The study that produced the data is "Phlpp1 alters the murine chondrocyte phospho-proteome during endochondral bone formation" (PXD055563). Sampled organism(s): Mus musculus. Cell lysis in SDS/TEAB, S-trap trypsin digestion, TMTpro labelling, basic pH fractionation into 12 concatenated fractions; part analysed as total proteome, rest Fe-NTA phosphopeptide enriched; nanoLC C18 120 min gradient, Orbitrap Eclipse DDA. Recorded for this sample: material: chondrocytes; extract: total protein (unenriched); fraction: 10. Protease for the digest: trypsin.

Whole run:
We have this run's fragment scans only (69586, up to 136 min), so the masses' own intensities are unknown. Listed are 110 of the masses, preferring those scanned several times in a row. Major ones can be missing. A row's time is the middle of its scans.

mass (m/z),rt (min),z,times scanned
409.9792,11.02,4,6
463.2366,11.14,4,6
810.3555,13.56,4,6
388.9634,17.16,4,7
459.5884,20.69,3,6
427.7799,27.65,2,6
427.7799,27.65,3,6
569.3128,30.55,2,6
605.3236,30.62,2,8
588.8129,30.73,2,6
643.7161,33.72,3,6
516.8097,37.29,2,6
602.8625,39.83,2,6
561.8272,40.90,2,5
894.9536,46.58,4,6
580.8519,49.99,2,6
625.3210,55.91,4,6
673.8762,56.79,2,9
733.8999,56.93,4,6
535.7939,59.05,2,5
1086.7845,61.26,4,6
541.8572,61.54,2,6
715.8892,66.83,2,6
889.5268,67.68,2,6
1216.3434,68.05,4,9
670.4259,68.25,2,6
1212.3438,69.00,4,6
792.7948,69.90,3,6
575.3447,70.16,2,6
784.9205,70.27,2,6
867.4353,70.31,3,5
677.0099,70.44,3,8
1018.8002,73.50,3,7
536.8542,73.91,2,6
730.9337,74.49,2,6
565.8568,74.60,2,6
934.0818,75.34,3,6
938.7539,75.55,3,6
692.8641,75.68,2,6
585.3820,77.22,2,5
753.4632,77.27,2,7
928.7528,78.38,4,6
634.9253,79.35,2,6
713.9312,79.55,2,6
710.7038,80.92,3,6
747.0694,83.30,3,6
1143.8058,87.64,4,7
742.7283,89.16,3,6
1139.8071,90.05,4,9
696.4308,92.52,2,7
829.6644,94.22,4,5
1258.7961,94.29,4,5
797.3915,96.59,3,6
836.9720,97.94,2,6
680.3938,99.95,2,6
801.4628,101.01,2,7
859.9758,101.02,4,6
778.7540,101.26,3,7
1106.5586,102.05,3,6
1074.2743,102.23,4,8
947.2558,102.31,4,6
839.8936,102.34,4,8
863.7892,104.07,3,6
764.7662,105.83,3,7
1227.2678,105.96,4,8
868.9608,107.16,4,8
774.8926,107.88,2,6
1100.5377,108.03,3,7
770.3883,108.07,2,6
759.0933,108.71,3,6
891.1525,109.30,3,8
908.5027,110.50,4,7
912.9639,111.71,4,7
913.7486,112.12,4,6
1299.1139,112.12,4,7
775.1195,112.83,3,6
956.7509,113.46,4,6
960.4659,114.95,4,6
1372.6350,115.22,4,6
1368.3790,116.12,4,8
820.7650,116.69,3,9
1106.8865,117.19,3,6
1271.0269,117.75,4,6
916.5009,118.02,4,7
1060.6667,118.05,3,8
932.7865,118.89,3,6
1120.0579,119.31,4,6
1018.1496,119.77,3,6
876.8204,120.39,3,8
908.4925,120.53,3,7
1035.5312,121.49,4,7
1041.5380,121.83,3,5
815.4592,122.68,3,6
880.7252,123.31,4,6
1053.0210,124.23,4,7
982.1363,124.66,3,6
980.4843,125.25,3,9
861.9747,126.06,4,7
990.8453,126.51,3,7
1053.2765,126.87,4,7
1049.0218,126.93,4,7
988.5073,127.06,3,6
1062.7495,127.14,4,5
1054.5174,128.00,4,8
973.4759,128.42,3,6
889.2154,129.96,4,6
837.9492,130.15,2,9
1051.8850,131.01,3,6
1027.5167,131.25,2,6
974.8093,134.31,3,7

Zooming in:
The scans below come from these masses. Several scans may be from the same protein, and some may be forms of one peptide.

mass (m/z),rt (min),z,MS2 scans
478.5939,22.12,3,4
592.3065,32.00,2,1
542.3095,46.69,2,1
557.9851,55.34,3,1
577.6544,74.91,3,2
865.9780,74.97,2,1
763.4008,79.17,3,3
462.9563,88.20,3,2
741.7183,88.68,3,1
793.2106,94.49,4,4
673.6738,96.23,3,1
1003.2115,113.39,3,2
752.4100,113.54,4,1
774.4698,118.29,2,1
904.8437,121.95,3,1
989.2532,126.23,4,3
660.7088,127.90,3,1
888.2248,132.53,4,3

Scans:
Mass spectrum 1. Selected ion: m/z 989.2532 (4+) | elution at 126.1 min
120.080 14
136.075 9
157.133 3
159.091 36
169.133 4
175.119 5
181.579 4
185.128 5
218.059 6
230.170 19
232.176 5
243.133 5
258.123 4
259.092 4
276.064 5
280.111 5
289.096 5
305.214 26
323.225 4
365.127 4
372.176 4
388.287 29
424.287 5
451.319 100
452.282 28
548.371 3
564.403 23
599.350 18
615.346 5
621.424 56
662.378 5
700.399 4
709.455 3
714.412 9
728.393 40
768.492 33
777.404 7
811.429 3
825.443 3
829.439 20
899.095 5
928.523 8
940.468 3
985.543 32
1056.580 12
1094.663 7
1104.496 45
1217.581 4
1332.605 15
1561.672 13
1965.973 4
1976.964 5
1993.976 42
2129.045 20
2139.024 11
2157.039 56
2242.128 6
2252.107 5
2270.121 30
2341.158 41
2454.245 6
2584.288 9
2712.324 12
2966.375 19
Peak identities: y1 +K[TMTpro] 451.319; y2 +I 564.403; y3 +G 621.424; y4 +F 768.492; y5 +C[Carbamidomethyl] 928.523; y6 +G 985.543; y7 +A 1056.580; b1 +[TMTpro]-F 452.282; b2 +F 599.350; b3 +E 728.393; b4 +T 829.439; b6 +C[Carbamidomethyl]D 1104.496; b7 +L 1217.581; b8 +D 1332.605; b10 +ND 1561.672; b11 +K[TMTpro] 1993.976; b12 +Y 2157.039; b13 +I 2270.121; b14 +A 2341.158; b15 +L 2454.245; b17 +EE 2712.324; b4-H2O 811.429; b11-NH3 1976.964; b12-H2O 2139.024; b13-H2O 2252.107; a1 424.287; a3 700.399; a11 1965.973; a12 2129.045; a13 2242.128; int(IA-CO) 157.133; int(IA) 185.128; int(GC[Carbamidomethyl]) 218.059; int(LE) 243.133; int(WA) 258.123; int(EE) 259.092; int(C[Carbamidomethyl]D) 276.064; int(AGC[Carbamidomethyl]) 289.096; int(GC[Carbamidomethyl]F) 365.127; int(LEE) 372.176; int(NDK[TMTpro]) 662.378; int(K[TMTpro]YI) 709.455; int(DNDK[TMTpro]) 777.404; int(NDK[TMTpro]Y) 825.443; Imm-F 120.080; Imm-Y 136.075; Imm-W 159.091; cleaved tag 305.214
Putative peptide: [TMTpro]-FFETC[Carbamidomethyl]DLDNDK[TMTpro]YIALEEWAGC[Carbamidomethyl]FGIK[TMTpro]
Estimated probability: 0.99
From: SPARC (Sparc, P07214)

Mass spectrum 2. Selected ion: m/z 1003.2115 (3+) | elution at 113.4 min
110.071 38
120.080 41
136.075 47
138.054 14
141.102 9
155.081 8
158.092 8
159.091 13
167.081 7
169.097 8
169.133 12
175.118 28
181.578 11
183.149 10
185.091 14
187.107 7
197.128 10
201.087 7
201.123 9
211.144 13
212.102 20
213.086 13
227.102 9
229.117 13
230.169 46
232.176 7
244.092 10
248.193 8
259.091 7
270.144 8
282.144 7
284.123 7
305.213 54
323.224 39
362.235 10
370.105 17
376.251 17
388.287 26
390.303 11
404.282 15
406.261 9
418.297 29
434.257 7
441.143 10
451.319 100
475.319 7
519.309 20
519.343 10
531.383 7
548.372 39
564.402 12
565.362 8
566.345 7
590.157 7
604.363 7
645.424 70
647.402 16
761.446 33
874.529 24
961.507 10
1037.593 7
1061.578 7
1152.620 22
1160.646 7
Peak identities: y1 +K[TMTpro] 451.319; y2 +P 548.372; y3 +P 645.424; b1 +[TMTpro]-T 406.261; b2 +I 519.343; b3 +Q 647.402; b4 +N 761.446; b5 +L 874.529; b6 +Y 1037.593; b7 +D 1152.620; Imm-Y 136.075; cleaved tag 305.213
Putative peptide: [TMTpro]-TIQNLYDLDEDDDIVVPVPPK[TMTpro] with an M+1 precursor
Estimated probability: 0.99
From: Polymerase delta-interacting protein 3 (Poldip3, Q3UDD3)

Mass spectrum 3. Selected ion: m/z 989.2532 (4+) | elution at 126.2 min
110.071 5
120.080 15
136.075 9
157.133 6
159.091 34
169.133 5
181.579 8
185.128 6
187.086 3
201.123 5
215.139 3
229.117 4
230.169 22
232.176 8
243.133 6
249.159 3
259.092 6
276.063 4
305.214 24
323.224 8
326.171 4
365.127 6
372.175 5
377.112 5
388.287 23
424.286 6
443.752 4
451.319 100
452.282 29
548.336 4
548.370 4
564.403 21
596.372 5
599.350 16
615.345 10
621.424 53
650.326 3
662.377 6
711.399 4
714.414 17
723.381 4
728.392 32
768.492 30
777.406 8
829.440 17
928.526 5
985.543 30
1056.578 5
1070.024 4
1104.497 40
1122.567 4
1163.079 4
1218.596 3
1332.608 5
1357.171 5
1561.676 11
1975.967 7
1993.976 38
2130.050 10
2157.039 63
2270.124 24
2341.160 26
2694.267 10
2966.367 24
The same precursor as scan 1 and at about the same time. The peaks in common include that scan's b14, y1, y2, y3, y4, y5, y6 and y7.
Peak identities: y1 +K[TMTpro] 451.319; y2 +I 564.403; y3 +G 621.424; y4 +F 768.492; y5 +C[Carbamidomethyl] 928.526; y6 +G 985.543; y7 +A 1056.578; b1 +[TMTpro]-F 452.282; b2 +F 599.350; b3 +E 728.392; b4 +T 829.440; b6 +C[Carbamidomethyl]D 1104.497; b8 +LD 1332.608; b10 +ND 1561.676; b11 +K[TMTpro] 1993.976; b12 +Y 2157.039; b13 +I 2270.124; b14 +A 2341.160; b11-H2O 1975.967; b12-H2O^2 1070.024; a1 424.286; int(IA-CO) 157.133; int(IA) 185.128; int(DL-CO) 201.123; int(LE-CO) 215.139; int(DL) 229.117; int(LE) 243.133; int(EE) 259.092; int(C[Carbamidomethyl]D) 276.063; int(GC[Carbamidomethyl]F) 365.127; int(LEE) 372.175; int(TC[Carbamidomethyl]D) 377.112; int(DK[TMTpro]) 548.336; int(K[TMTpro]Y) 596.372; int(NDK[TMTpro]) 662.377; int(DK[TMTpro]Y) 711.399; int(DNDK[TMTpro]) 777.406; Imm-F 120.080; Imm-Y 136.075; Imm-W 159.091; cleaved tag 305.214
Putative peptide: [TMTpro]-FFETC[Carbamidomethyl]DLDNDK[TMTpro]YIALEEWAGC[Carbamidomethyl]FGIK[TMTpro]
Estimated probability: 0.99
From: SPARC (Sparc, P07214)

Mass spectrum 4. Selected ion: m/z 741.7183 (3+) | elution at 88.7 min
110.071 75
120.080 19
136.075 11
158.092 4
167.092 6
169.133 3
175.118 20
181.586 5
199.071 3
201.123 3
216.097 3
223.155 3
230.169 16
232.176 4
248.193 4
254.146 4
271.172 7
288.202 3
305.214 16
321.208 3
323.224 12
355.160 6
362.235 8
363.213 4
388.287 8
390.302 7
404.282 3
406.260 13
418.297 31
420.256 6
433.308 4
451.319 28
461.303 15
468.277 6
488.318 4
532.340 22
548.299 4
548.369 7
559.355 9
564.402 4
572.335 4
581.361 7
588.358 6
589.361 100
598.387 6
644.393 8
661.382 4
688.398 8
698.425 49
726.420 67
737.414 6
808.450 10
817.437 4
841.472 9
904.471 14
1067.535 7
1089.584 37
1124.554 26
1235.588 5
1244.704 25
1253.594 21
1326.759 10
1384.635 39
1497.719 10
Peak identities: y1 +R 175.118; y2 +L 288.202; y4 +SL 488.318; y5 +A 559.355; y6 +E 688.398; y7 +E 817.437; y8 +S 904.471; y9 +Y 1067.535; y10 +G 1124.554; y11 +E 1253.594; y12 +M 1384.635; y13 +I 1497.719; b1 +[TMTpro]-G 362.235; b2 +V 461.303; b3 +A 532.340; b4 +G 589.361; b5 +H 726.420; b6^2 +I 420.256; y1-NH3 158.092; y2-NH3 271.172; y11-H2O 1235.588; a2 433.308; a5 698.425; int(SL) 201.123; Imm-H 110.071; Imm-Y 136.075; cleaved tag 305.214
Putative peptide: [TMTpro]-GVAGHIMEGYSEEASLLR
Estimated probability: 0.99
From: Synaptopodin (Synpo, E9Q3E2)

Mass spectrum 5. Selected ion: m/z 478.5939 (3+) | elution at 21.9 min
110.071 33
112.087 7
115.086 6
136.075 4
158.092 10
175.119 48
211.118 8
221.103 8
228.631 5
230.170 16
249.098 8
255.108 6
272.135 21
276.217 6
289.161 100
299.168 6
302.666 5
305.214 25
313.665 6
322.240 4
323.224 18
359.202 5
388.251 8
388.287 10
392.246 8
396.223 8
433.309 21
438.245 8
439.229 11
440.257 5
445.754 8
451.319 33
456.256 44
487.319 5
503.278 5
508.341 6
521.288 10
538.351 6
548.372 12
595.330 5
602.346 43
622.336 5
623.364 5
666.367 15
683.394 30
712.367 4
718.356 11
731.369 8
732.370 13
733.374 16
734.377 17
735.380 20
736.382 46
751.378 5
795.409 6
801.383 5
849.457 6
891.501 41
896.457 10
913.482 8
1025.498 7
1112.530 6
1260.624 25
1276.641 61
Peak identities: y1 +R 175.119; y3 +PS 359.202; y4 +P 456.256; y4^2 228.631; y6 +AR 683.394; y8 +TE 913.482; b1 +[TMTpro]-S 392.246; b2 +E 521.288; b3 +T 622.336; b4 +E 751.378; y1-NH3 158.092; y4-H2O 438.245; y4-NH3 439.229; y5-NH3 595.330; y6-NH3 666.367; y7-NH3 795.409; y8-NH3 896.457; y9-NH3 1025.498; b2-H2O 503.278; b4-H2O 733.374; Imm-R-NH3 112.087; cleaved tag 305.214
Putative peptide: [TMTpro]-SETEARPPSR
Estimated probability: 0.99
From: Synaptopodin (Synpo, E9Q3E2)

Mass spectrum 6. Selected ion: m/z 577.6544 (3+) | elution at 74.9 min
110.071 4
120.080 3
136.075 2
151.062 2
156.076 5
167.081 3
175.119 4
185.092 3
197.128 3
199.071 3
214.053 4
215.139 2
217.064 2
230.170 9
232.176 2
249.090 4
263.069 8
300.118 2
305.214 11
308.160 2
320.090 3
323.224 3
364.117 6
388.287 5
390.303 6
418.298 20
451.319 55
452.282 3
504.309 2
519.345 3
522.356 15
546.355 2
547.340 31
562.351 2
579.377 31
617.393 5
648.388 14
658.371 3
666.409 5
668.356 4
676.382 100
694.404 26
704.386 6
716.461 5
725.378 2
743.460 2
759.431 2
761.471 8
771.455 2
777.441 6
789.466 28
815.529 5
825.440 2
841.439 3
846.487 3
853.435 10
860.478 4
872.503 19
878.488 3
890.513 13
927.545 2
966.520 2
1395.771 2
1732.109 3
Peak identities: y1 +K[TMTpro] 451.319; y2 +A 522.356; y3 +G 579.377; y4 +D 694.404; y5 +M[Oxidation] 841.439; b1 +[TMTpro]-L 418.298; b2 +E 547.340; b3 +E 676.382; b4 +I 789.466; b5 +T 890.513; y3-NH3 562.351; y5-CH4SO 777.441; y6-CH4SO 878.488; b3-H2O 658.371; b4-H2O 771.455; b5-H2O 872.503; a1 390.303; a2 519.345; a3 648.388; a4 761.471; int(IT-H2O) 197.128; int(IT) 215.139; int(TM[Oxidation]) 249.090; int(M[Oxidation]D) 263.069; int(M[Oxidation]DG) 320.090; int(TM[Oxidation]D) 364.117; cleaved tag 305.214
Putative peptide: [TMTpro]-LEEITM[Oxidation]DGAK[TMTpro]
Estimated probability: 0.99
From: Nucleolar protein 56 (Nop56, Q9D6Z1)

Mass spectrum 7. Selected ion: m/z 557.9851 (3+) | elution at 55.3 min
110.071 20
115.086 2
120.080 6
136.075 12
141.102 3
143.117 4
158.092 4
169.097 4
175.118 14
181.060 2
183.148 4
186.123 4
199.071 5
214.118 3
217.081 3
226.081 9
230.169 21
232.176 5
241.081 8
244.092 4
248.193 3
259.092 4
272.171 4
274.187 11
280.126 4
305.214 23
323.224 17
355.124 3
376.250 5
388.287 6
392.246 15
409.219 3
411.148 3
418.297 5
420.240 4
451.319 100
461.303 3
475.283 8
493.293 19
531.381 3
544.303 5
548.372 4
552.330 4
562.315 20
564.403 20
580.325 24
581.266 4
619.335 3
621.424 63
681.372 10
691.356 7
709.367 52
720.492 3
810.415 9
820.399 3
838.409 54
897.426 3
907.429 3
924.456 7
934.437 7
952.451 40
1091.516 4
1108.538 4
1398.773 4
Peak identities: y1 +K[TMTpro] 451.319; y2 +I 564.403; y3 +G 621.424; y4 +V 720.492; b1 +[TMTpro]-S 392.246; b2 +T 493.293; b3 +S 580.325; b4 +E 709.367; b5 +E 838.409; b6 +N 952.451; b8 +VG 1108.538; b2-H2O 475.283; b3-H2O 562.315; b4-H2O 691.356; b5-H2O 820.399; b6-H2O 934.437; b8-NH3 1091.516; a3 552.330; a4 681.372; a5 810.415; a6 924.456; int(NV-CO) 186.123; int(SE-H2O) 199.071; int(NV) 214.118; int(SE) 217.081; int(EN-H2O) 226.081; int(EE-H2O) 241.081; int(EN) 244.092; int(EE) 259.092; cleaved tag 305.214
Putative peptide: [TMTpro]-STSEENVGIK[TMTpro]
Estimated probability: 0.99
From: Glomulin (Glmn, Q8BZM1)

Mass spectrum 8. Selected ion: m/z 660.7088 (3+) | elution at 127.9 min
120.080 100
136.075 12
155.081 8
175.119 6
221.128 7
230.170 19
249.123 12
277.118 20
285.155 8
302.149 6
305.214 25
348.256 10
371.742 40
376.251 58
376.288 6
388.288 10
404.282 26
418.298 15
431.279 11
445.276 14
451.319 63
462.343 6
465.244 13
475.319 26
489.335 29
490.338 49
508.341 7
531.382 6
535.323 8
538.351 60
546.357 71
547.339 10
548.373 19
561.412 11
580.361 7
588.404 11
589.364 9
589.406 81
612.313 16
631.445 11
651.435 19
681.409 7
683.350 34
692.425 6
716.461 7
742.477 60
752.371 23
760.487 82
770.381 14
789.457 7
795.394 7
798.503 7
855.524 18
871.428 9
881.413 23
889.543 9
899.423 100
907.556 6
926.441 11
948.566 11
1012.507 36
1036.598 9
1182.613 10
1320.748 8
Peak identities: y1 +K[TMTpro] 451.319; y2 +S 538.351; y3 +L 651.435; y4 +F 798.503; y5 +G 855.524; b1 +[TMTpro]-C[Carbamidomethyl] 465.244; b2 +F 612.313; b3 +A 683.350; b4 +S 770.381; b5 +E 899.423; b6 +I 1012.507; b8 +IG 1182.613; b4-H2O 752.371; b5-H2O 881.413; a5 871.428; Imm-F 120.080; cleaved tag 305.214
Putative peptide: [TMTpro]-C[Carbamidomethyl]FASEIIGFLSK[TMTpro]
Estimated probability: 0.99
From: Glomulin (Glmn, Q8BZM1)

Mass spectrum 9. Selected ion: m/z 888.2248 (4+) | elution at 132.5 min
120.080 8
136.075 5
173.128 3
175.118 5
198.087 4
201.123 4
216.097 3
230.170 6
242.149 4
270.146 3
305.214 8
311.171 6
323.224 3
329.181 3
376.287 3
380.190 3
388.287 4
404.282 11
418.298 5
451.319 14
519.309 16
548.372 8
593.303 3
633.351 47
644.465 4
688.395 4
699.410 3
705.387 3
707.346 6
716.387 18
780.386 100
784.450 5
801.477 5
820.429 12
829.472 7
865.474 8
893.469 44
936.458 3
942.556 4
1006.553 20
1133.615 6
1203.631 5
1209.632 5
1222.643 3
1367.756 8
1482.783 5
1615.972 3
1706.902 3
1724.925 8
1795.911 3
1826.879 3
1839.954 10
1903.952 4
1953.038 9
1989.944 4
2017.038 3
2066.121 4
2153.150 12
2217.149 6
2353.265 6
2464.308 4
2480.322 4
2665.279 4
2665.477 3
Peak identities: y1 +R 175.118; y9^2 716.387; b1 +[TMTpro]-V 404.282; b2 +D 519.309; b3 +N 633.351; b4 +M[Oxidation] 780.386; b5 +I 893.469; b6 +I 1006.553; y5-CH4SO 593.303; y6-CH4SO 707.346; y7-CH4SO 820.429; y9-CH4SO 1367.756; y10-CH4SO 1482.783; y19-CH4SO 2480.322; b5-CH4SO 829.472; b6-CH4SO 942.556; b8-H2O 1203.631; a1 376.287; a5 865.474; int(SI-CO) 173.128; int(QS-H2O) 198.087; int(SI) 201.123; int(QS) 216.097; int(IQ) 242.149; int(IQS-H2O) 311.171; int(IQS) 329.181; Imm-F 120.080; cleaved tag 305.214
Putative peptide: [TMTpro]-VDNM[Oxidation]IIQSISLLDQLDK[TMTpro]DINTFSM[Oxidation]R
Estimated probability: 0.90
From: Nucleolar protein 56 (Nop56, Q9D6Z1)

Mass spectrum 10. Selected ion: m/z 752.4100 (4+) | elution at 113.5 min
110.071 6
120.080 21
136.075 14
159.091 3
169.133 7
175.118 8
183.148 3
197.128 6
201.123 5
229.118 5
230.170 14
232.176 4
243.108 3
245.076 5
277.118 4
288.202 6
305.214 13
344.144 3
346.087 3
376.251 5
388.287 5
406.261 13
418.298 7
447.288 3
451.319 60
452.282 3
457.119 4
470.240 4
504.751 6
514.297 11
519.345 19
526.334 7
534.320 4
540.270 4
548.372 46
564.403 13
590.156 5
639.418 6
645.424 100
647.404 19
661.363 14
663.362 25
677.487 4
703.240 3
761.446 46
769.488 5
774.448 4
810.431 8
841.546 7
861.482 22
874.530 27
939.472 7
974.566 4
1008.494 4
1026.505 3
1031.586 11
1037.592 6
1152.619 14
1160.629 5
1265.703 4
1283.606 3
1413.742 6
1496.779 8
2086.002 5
Peak identities: y1 +K[TMTpro] 451.319; y2 +P 548.372; y3 +P 645.424; y5 +PV 841.546; b1 +[TMTpro]-T 406.261; b2 +I 519.345; b3 +Q 647.404; b4 +N 761.446; b5 +L 874.530; b6 +Y 1037.592; b7 +D 1152.619; b8 +L 1265.703; int(VP-CO) 169.133; int(VP) 197.128; int(DL-CO) 201.123; int(DL) 229.118; int(QN) 243.108; int(DE) 245.076; int(DLD) 344.144; int(DDD) 346.087; Imm-Y 136.075; cleaved tag 305.214
Putative peptide: [TMTpro]-TIQNLYDLDEDDDIVVPVPPK[TMTpro]
Estimated probability: 0.99
From: Polymerase delta-interacting protein 3 (Poldip3, Q3UDD3)
Probably mixed in: [TMTpro]-AASEFESAEGISLFPELR/3 at m/z 753.06, with y1 175.118; y2 288.202; b2 447.288; y4 514.297; b3 534.320; y5 661.363; b4 663.362; y6 774.448; b5 810.431; y7 861.482; b6 939.472; y8 974.566; b7 1026.505; y9 1031.586; y10 1160.629; b10 1283.606

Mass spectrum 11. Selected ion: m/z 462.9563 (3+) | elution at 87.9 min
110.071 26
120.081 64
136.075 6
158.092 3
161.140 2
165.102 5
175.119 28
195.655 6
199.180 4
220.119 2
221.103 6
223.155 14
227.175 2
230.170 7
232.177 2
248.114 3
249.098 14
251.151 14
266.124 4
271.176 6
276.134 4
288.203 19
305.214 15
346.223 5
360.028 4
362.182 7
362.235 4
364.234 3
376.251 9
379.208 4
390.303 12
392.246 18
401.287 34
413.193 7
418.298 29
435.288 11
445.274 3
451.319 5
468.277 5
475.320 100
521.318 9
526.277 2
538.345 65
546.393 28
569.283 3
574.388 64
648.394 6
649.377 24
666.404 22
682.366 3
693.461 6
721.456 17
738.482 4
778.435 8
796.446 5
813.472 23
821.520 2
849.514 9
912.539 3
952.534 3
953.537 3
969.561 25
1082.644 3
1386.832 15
Peak identities: y1 +R 175.119; y2 +I 288.203; y3 +I 401.287; y4 +H 538.345; y5 +Q 666.404; y6 +F 813.472; y7 +V 912.539; y8 +G 969.561; b1 +[TMTpro]-I 418.298; b2 +G 475.320; b3 +V 574.388; b4 +F 721.456; b5 +Q 849.514; y1-NH3 158.092; y2-NH3 271.176; y4-NH3 521.318; y5-NH3 649.377; y6-NH3 796.446; y8-NH3 952.534; a1 390.303; a3 546.393; a4 693.461; a5 821.520; int(II-CO) 199.180; int(HI-CO) 223.155; int(II) 227.175; int(HI) 251.151; int(QH) 266.124; int(FQ) 276.134; int(HII) 364.234; int(QHI) 379.208; int(FQH) 413.193; int(FQHI) 526.277; Imm-H 110.071; Imm-F 120.081; cleaved tag 305.214
Putative peptide: [TMTpro]-IGVFQHIIR
Estimated probability: 0.99
From: Transient receptor potential cation channel subfamily V member 4 (Trpv4, Q9EPK8)

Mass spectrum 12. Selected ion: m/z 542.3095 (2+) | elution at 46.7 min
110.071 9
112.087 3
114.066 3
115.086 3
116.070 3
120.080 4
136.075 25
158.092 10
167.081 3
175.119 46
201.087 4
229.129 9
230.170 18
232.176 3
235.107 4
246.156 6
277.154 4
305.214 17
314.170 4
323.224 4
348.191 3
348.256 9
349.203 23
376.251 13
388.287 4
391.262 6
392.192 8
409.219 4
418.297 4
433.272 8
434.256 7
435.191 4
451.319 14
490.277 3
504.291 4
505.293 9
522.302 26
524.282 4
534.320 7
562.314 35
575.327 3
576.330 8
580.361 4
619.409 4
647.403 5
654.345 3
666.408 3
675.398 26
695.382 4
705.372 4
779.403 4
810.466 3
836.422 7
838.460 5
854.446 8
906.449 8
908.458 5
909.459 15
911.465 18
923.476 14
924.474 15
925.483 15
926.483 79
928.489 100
Peak identities: y1 +R 175.119; y2 +A 246.156; y3 +Y 409.219; y4 +L 522.302; b2 +[TMTpro]-GA 433.272; b3 +E 562.314; b4 +L 675.398; b5 +Y 838.460; y1-NH3 158.092; y2-NH3 229.129; y3-NH3 392.192; y4-H2O 504.291; a3 534.320; a4 647.403; a5 810.466; int(AEL) 314.170; int(LYA) 348.191; Imm-R-NH3 112.087; Imm-Y 136.075; cleaved tag 305.214
Putative peptide: [TMTpro]-GAELYAR
Estimated probability: 0.98
From: Synaptopodin (Synpo, E9Q3E2)

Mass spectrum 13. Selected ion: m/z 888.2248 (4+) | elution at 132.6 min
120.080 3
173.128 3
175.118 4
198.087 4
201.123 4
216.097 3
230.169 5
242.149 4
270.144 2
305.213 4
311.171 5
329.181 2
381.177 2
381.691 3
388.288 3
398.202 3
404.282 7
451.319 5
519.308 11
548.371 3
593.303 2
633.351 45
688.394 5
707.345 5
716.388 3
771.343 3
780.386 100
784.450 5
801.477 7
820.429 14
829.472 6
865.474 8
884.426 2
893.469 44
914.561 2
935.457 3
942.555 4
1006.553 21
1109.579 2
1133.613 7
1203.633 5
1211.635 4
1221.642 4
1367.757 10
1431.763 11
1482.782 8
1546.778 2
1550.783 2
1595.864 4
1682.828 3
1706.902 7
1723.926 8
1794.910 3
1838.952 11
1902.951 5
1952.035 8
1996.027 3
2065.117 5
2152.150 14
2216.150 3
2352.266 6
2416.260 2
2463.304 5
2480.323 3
Same precursor as scan 9 and at about the same time. The peaks in common include scan 9's b1, b2, b3, b4, b5, b6, y1 and y9^2.
Peak identities: y1 +R 175.118; y6 771.343; y7 +I 884.426; y9 +K[TMTpro]D 1431.763; y9^2 716.388; y10 +D 1546.778; y13 +DQL 1902.951; y16 +SLL 2216.150; y18 +SI 2416.260; b1 +[TMTpro]-V 404.282; b2 +D 519.308; b3 +N 633.351; b4 +M[Oxidation] 780.386; b5 +I 893.469; b6 +I 1006.553; b8 +QS 1221.642; y5-CH4SO 593.303; y6-CH4SO 707.345; y7-CH4SO 820.429; y8-CH4SO 935.457; y9-CH4SO 1367.757; y10-CH4SO 1482.782; y11-CH4SO 1595.864; y12-CH4SO 1723.926; y13-CH4SO 1838.952; y14-CH4SO 1952.035; y15-CH4SO 2065.117; y16-CH4SO 2152.150; y18-CH4SO 2352.266; y19-CH4SO 2480.323; b5-CH4SO 829.472; b6-CH4SO 942.555; b8-H2O 1203.633; a5 865.474; int(SI-CO) 173.128; int(QS-H2O) 198.087; int(SI) 201.123; int(QS) 216.097; int(IQ) 242.149; int(IQS-H2O) 311.171; int(IQS) 329.181; Imm-F 120.080; cleaved tag 305.213
Putative peptide: [TMTpro]-VDNM[Oxidation]IIQSISLLDQLDK[TMTpro]DINTFSM[Oxidation]R
Estimated probability: 0.99
From: Nucleolar protein 56 (Nop56, Q9D6Z1)

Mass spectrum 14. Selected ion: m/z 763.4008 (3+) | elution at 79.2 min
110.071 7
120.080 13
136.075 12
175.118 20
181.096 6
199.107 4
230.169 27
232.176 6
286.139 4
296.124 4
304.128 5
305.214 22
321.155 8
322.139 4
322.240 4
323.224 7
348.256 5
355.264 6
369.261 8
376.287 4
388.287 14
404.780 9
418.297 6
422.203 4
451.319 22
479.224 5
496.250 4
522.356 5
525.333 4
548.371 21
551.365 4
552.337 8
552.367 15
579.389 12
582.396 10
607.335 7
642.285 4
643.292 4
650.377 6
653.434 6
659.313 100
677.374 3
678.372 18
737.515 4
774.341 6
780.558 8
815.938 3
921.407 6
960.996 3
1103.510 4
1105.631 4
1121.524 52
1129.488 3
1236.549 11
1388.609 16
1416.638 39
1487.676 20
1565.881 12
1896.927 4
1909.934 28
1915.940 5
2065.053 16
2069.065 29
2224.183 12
Peak identities: y1 +R 175.118; y4 +GTY 496.250; y5 +Y 659.313; y6 +D 774.341; y7 +F 921.407; y9 +SL 1121.524; y10 +D 1236.549; b1 +[TMTpro]-K[TMTpro] 737.515; b1^2 369.261; b2^2 +A 404.780; y2-NH3 321.155; y3-NH3 422.203; y4-NH3 479.224; y5-NH3 642.285; y9-H2O 1103.510; y12-CH4SO 1416.638; y13-CH4SO 1487.676; b9-CH4SO 1565.881; a2 780.558; int(YGT-H2O) 304.128; int(YGT) 322.139; Imm-F 120.080; Imm-Y 136.075; cleaved tag 305.214
Putative peptide: [TMTpro]-K[TMTpro]APM[Oxidation]DSLFDYGTYR
Estimated probability: 0.99
From: Transient receptor potential cation channel subfamily V member 4 (Trpv4, Q9EPK8)

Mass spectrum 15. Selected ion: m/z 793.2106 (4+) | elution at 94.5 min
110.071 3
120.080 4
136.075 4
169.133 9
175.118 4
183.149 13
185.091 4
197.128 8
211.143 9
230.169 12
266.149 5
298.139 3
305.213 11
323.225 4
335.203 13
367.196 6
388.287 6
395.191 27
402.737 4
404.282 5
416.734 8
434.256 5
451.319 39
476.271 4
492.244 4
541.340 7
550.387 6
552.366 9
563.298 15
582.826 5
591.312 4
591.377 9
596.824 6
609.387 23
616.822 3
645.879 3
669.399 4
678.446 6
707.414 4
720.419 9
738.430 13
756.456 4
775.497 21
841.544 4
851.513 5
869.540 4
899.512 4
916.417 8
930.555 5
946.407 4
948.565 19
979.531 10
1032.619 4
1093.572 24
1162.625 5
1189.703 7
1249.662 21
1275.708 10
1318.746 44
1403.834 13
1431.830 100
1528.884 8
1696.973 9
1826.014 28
Peak identities: y1 +K[TMTpro] 451.319; y2 +T 552.366; y3 +G 609.387; y4 +E 738.430; y5 +L 851.513; y6 +P 948.565; b1 +[TMTpro]-E 434.256; b2 +E 563.298; b5 +PPK[TMTpro] 1189.703; b6 +E 1318.746; b7 +L 1431.830; b8 +P 1528.884; b10 +PA 1696.973; b11 +E 1826.014; y3-H2O 591.377; y4-H2O 720.419; y6-H2O 930.555; b7-H2O^2 707.414; a7 1403.834; int(PV-CO) 169.133; int(LP-CO) 183.149; int(SP) 185.091; int(PV) 197.128; int(LP) 211.143; int(PPA) 266.149; int(PAE) 298.139; int(PPAE) 395.191; int(PPAEP) 492.244; int(PPAEPV) 591.312; int(EPPK[TMTpro]) 756.456; int(PPK[TMTpro]EL) 869.540; cleaved tag 305.213
Putative peptide: [TMTpro]-EEPPK[TMTpro]ELPPAEPVLSPLEGTK[TMTpro]
Estimated probability: 0.99
From: Polymerase delta-interacting protein 3 (Poldip3, Q3UDD3)

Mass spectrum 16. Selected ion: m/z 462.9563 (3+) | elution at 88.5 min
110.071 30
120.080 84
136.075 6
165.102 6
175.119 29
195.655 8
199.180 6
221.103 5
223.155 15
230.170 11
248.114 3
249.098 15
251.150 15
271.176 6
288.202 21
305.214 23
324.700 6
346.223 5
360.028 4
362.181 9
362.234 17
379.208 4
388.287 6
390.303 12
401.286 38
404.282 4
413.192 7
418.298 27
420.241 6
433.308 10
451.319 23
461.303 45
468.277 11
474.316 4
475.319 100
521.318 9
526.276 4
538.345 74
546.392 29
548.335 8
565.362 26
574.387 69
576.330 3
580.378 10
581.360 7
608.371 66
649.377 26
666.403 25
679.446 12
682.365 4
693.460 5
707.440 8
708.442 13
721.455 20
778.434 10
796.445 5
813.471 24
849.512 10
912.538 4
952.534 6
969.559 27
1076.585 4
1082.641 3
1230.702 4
Same precursor as scan 11. The peaks in common include that scan's y1, y2, y3, y4, y5, y6, y7 and y8.
Peak identities: y1 +R 175.119; y2 +I 288.202; y3 +I 401.286; y4 +H 538.345; y5 +Q 666.403; y6 +F 813.471; y7 +V 912.538; y8 +G 969.559; b1 +[TMTpro]-I 418.298; b2 +G 475.319; b3 +V 574.387; b4 +F 721.455; b5 +Q 849.512; y2-NH3 271.176; y4-NH3 521.318; y5-NH3 649.377; y6-NH3 796.445; y8-NH3 952.534; a1 390.303; a3 546.392; a4 693.460; int(HI-CO) 223.155; int(HI) 251.150; int(QHI) 379.208; int(FQH) 413.192; int(FQHI) 526.276; Imm-H 110.071; Imm-F 120.080; cleaved tag 305.214
Putative peptide: [TMTpro]-IGVFQHIIR
Estimated probability: 0.99
From: Transient receptor potential cation channel subfamily V member 4 (Trpv4, Q9EPK8)

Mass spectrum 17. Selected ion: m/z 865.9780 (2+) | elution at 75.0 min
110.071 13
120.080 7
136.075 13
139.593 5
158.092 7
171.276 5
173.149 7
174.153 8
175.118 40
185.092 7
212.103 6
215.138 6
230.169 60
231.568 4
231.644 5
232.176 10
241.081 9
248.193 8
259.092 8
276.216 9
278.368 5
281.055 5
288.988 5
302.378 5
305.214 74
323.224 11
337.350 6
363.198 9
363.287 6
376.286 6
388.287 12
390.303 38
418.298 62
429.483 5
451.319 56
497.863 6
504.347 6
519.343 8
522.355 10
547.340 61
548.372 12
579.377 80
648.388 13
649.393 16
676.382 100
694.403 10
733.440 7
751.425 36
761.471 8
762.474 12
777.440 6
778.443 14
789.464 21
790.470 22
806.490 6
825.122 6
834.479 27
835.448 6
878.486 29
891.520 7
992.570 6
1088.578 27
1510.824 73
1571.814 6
Same neutral mass as scan 6, in a different charge state and at about the same time. The peaks in common include scan 6's b1, b2, b3, b4, y1, y2, y3 and y4.
Peak identities: y1 +K[TMTpro] 451.319; y2 +A 522.355; y3 +G 579.377; y4 +D 694.403; b1 +[TMTpro]-L 418.298; b2 +E 547.340; b3 +E 676.382; b4 +I 789.464; y2-H2O 504.347; y5-CH4SO 777.440; y6-CH4SO 878.486; b7-CH4SO 1088.578; a1 390.303; a2 519.343; a3 648.388; a4 761.471; cleaved tag 305.214
Putative peptide: [TMTpro]-LEEITM[Oxidation]DGAK[TMTpro]
Estimated probability: 0.99
From: Nucleolar protein 56 (Nop56, Q9D6Z1)

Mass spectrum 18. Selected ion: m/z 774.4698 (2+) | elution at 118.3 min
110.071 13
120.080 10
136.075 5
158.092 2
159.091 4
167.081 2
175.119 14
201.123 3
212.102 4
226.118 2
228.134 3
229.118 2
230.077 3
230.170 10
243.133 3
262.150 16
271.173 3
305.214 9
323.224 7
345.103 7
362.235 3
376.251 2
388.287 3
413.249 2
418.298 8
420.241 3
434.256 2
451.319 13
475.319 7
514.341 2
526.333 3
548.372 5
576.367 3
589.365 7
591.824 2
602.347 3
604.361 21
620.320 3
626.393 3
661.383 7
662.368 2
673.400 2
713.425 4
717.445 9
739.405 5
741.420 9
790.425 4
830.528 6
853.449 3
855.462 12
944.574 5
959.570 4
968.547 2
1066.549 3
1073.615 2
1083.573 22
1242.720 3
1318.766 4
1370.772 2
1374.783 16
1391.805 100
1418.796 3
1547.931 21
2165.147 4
Peak identities: y1 +R 175.119; y5 589.365; y8 +LLE 944.574; y9 +E 1073.615; b1 +[TMTpro]-G 362.235; b2 +L 475.319; b3 +E 604.361; b4 +L 717.445; b5 +L 830.528; b6 +E 959.570; y1-NH3 158.092; y2-NH3 271.173; b9-H2O 1242.720; a3 576.367; precursor 1547.931; cleaved tag 305.214
Putative peptide: [TMTpro]-GLELLETSLLR
Estimated probability: 0.99
From: Glomulin (Glmn, Q8BZM1)

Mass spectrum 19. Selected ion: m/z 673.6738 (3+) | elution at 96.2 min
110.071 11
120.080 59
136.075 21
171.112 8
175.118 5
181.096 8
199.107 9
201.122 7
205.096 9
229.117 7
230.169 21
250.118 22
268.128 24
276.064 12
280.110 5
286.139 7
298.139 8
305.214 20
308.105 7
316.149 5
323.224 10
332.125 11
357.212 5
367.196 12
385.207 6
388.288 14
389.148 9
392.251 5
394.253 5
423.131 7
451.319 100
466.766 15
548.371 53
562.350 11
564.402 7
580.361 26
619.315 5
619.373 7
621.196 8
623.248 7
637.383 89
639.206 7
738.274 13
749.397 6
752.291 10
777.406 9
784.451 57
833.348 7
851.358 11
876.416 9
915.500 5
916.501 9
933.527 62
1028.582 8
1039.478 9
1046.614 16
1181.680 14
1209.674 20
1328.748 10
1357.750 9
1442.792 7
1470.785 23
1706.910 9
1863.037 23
Peak identities: y1 +K[TMTpro] 451.319; y2 +E 580.361; y3 +G 637.383; y4 +F 784.451; b2 +ID 229.117; b3 +C[Carbamidomethyl] 389.148; b5 +FS 623.248; b6 +E 752.291; b7 +V 851.358; y2-H2O 562.350; y3-H2O 619.373; b7-H2O 833.348; a2 201.122; int(PTS-H2O) 268.128; int(PTS) 286.139; int(SEV-H2O) 298.139; int(SEV) 316.149; int(VPTS) 385.207; int(DC[Carbamidomethyl]F) 423.131; Imm-F 120.080; cleaved tag 305.214
Putative peptide: IDC[Carbamidomethyl]FSEVPTSVFGEK[TMTpro]
Estimated probability: 0.99
From: Nucleolar protein 56 (Nop56, Q9D6Z1)

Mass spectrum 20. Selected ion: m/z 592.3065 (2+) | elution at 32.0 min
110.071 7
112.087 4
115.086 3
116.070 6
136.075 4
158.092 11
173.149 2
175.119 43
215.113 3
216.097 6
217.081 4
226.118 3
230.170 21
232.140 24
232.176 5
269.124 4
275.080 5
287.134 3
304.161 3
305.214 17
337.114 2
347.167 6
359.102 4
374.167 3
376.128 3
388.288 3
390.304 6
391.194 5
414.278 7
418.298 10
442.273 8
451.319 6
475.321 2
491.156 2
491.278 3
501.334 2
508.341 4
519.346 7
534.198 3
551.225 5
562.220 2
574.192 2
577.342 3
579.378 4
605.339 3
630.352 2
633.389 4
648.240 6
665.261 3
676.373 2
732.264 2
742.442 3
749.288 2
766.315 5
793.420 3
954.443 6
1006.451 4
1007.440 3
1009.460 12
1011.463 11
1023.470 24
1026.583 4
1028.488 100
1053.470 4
Peak identities: y1 +R 175.119; y2 +E 304.161; y3 +S 391.194; y4 +C[Carbamidomethyl] 551.225; y5 +N 665.261; y6 +T 766.315; b1 +[TMTpro]-I 418.298; b2 +T 519.346; b3 +N 633.389; b4 +C[Carbamidomethyl] 793.420; y1-NH3 158.092; y2-NH3 287.134; y3-NH3 374.167; y4-NH3 534.198; y5-NH3 648.240; y6-NH3 749.288; b2-H2O 501.334; a1 390.304; int(TNC[Carbamidomethyl]) 376.128; int(NC[Carbamidomethyl]SE) 491.156; Imm-R-NH3 112.087; cleaved tag 305.214
Putative peptide: [TMTpro]-ITNC[Carbamidomethyl]SER
Estimated probability: 0.99
From: Trafficking protein particle complex subunit 13 (Trappc13, Q3TIR1)

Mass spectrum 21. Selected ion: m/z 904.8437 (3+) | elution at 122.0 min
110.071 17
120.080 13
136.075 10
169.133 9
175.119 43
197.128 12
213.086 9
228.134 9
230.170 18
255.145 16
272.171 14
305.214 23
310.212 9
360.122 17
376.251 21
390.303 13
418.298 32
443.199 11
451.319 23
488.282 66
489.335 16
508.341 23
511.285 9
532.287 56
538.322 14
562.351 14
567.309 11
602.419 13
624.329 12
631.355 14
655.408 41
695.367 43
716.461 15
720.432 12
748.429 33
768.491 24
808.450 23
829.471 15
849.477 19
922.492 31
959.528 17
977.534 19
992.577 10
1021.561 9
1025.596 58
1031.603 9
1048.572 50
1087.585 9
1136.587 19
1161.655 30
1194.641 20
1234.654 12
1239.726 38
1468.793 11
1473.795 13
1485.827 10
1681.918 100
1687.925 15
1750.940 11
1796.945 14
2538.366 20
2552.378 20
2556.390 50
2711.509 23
Peak identities: y1 +R 175.119; y4 +IAE 488.282; y7 +LLD 829.471; y9 +PV 1025.596; y11 +TI 1239.726; y13 +ND 1468.793; y15 +GR 1681.918; y16 +N[Deamidated] 1796.945; b1 +[TMTpro]-A 376.251; b2 +L 489.335; b3 +L 602.419; b4 +N 716.461; b7 +LSN[Deamidated] 1031.603; b11 1473.795; b13 +TI 1687.925; int(IPV) 310.212; int(N[Deamidated]GRN) 443.199; int(PVLLD) 538.322; cleaved tag 305.214
Putative peptide: [TMTpro]-ALLNLSN[Deamidated]GRNDTIPVLLDIAER
Estimated probability: 0.98
From: Transient receptor potential cation channel subfamily V member 4 (Trpv4, Q9EPK8)

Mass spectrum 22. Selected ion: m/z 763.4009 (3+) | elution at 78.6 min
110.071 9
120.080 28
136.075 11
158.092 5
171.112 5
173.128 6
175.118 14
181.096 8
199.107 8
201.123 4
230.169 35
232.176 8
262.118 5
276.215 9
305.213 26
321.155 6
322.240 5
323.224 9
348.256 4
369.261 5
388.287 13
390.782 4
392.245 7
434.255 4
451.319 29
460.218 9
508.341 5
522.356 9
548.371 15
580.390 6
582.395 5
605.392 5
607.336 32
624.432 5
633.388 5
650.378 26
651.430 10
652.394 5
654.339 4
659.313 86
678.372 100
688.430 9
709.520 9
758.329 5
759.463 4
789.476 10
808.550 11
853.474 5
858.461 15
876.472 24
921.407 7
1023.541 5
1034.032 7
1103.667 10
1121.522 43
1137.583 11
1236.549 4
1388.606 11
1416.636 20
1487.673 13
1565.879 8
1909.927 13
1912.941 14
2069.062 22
Same precursor as scan 14. The peaks in common include that scan's b1^2, y1, y5, y7, y9 and y10.
Peak identities: y1 +R 175.118; y5 659.313; y7 +FD 921.407; y9 +SL 1121.522; y10 +D 1236.549; b1^2 +[TMTpro]-K[TMTpro] 369.261; b2 +A 808.550; y1-NH3 158.092; y2-NH3 321.155; y12-CH4SO 1416.636; y13-CH4SO 1487.673; b5-CH4SO 1103.667; b9-CH4SO 1565.879; a1 709.520; Imm-F 120.080; Imm-Y 136.075; cleaved tag 305.213
Putative peptide: [TMTpro]-K[TMTpro]APM[Oxidation]DSLFDYGTYR
Estimated probability: 0.99
From: Transient receptor potential cation channel subfamily V member 4 (Trpv4, Q9EPK8)

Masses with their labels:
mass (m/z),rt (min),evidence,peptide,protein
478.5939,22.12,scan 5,[TMTpro]-SETEARPPSR,Synpo
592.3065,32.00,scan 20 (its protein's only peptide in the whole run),[TMTpro]-ITNC[Carbamidomethyl]SER,Trappc13 (rests on one peptide)
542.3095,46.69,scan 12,[TMTpro]-GAELYAR,Synpo
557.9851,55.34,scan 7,[TMTpro]-STSEENVGIK[TMTpro],Glmn
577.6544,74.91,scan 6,[TMTpro]-LEEITM[Oxidation]DGAK[TMTpro],Nop56
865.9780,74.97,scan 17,[TMTpro]-LEEITM[Oxidation]DGAK[TMTpro],Nop56
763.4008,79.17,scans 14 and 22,[TMTpro]-K[TMTpro]APM[Oxidation]DSLFDYGTYR,Trpv4
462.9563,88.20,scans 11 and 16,[TMTpro]-IGVFQHIIR,Trpv4
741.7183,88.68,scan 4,[TMTpro]-GVAGHIMEGYSEEASLLR,Synpo
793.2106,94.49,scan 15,[TMTpro]-EEPPK[TMTpro]ELPPAEPVLSPLEGTK[TMTpro],Poldip3
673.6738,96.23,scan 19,IDC[Carbamidomethyl]FSEVPTSVFGEK[TMTpro],Nop56
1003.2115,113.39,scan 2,[TMTpro]-TIQNLYDLDEDDDIVVPVPPK[TMTpro] with an M+1 precursor,Poldip3
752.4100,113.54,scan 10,[TMTpro]-TIQNLYDLDEDDDIVVPVPPK[TMTpro],Poldip3
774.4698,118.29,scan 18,[TMTpro]-GLELLETSLLR,Glmn
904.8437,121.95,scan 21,[TMTpro]-ALLNLSN[Deamidated]GRNDTIPVLLDIAER,Trpv4
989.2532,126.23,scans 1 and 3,[TMTpro]-FFETC[Carbamidomethyl]DLDNDK[TMTpro]YIALEEWAGC[Carbamidomethyl]FGIK[TMTpro],Sparc
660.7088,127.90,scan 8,[TMTpro]-C[Carbamidomethyl]FASEIIGFLSK[TMTpro],Glmn
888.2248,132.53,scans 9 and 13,[TMTpro]-VDNM[Oxidation]IIQSISLLDQLDK[TMTpro]DINTFSM[Oxidation]R,Nop56

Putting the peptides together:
- Scans 2, 10 and 15: 2 peptides of Polymerase delta-interacting protein 3 (Poldip3, Q3UDD3). These scans cover residues 148-168 and 232-252 of its 391 residues.
- Scans 4, 5 and 12: 3 peptides of Synaptopodin (Synpo, E9Q3E2). These scans cover residues 234-251, 711-717 and 946-955 of its 1100 residues.
- Scans 6, 9, 13, 17 and 19: 3 peptides of Nucleolar protein 56 (Nop56, Q9D6Z1). These scans cover residues 164-188, 231-240 and 382-396 of its 580 residues.
- Scans 7, 8 and 18: 3 peptides of Glomulin (Glmn, Q8BZM1). These scans cover residues 238-249, 334-344 and 587-596 of its 596 residues.
- Scans 11, 14, 16, 21 and 22: 3 peptides of Transient receptor potential cation channel subfamily V member 4 (Trpv4, Q9EPK8). These scans cover residues 101-114, 198-219 and 383-391 of its 871 residues.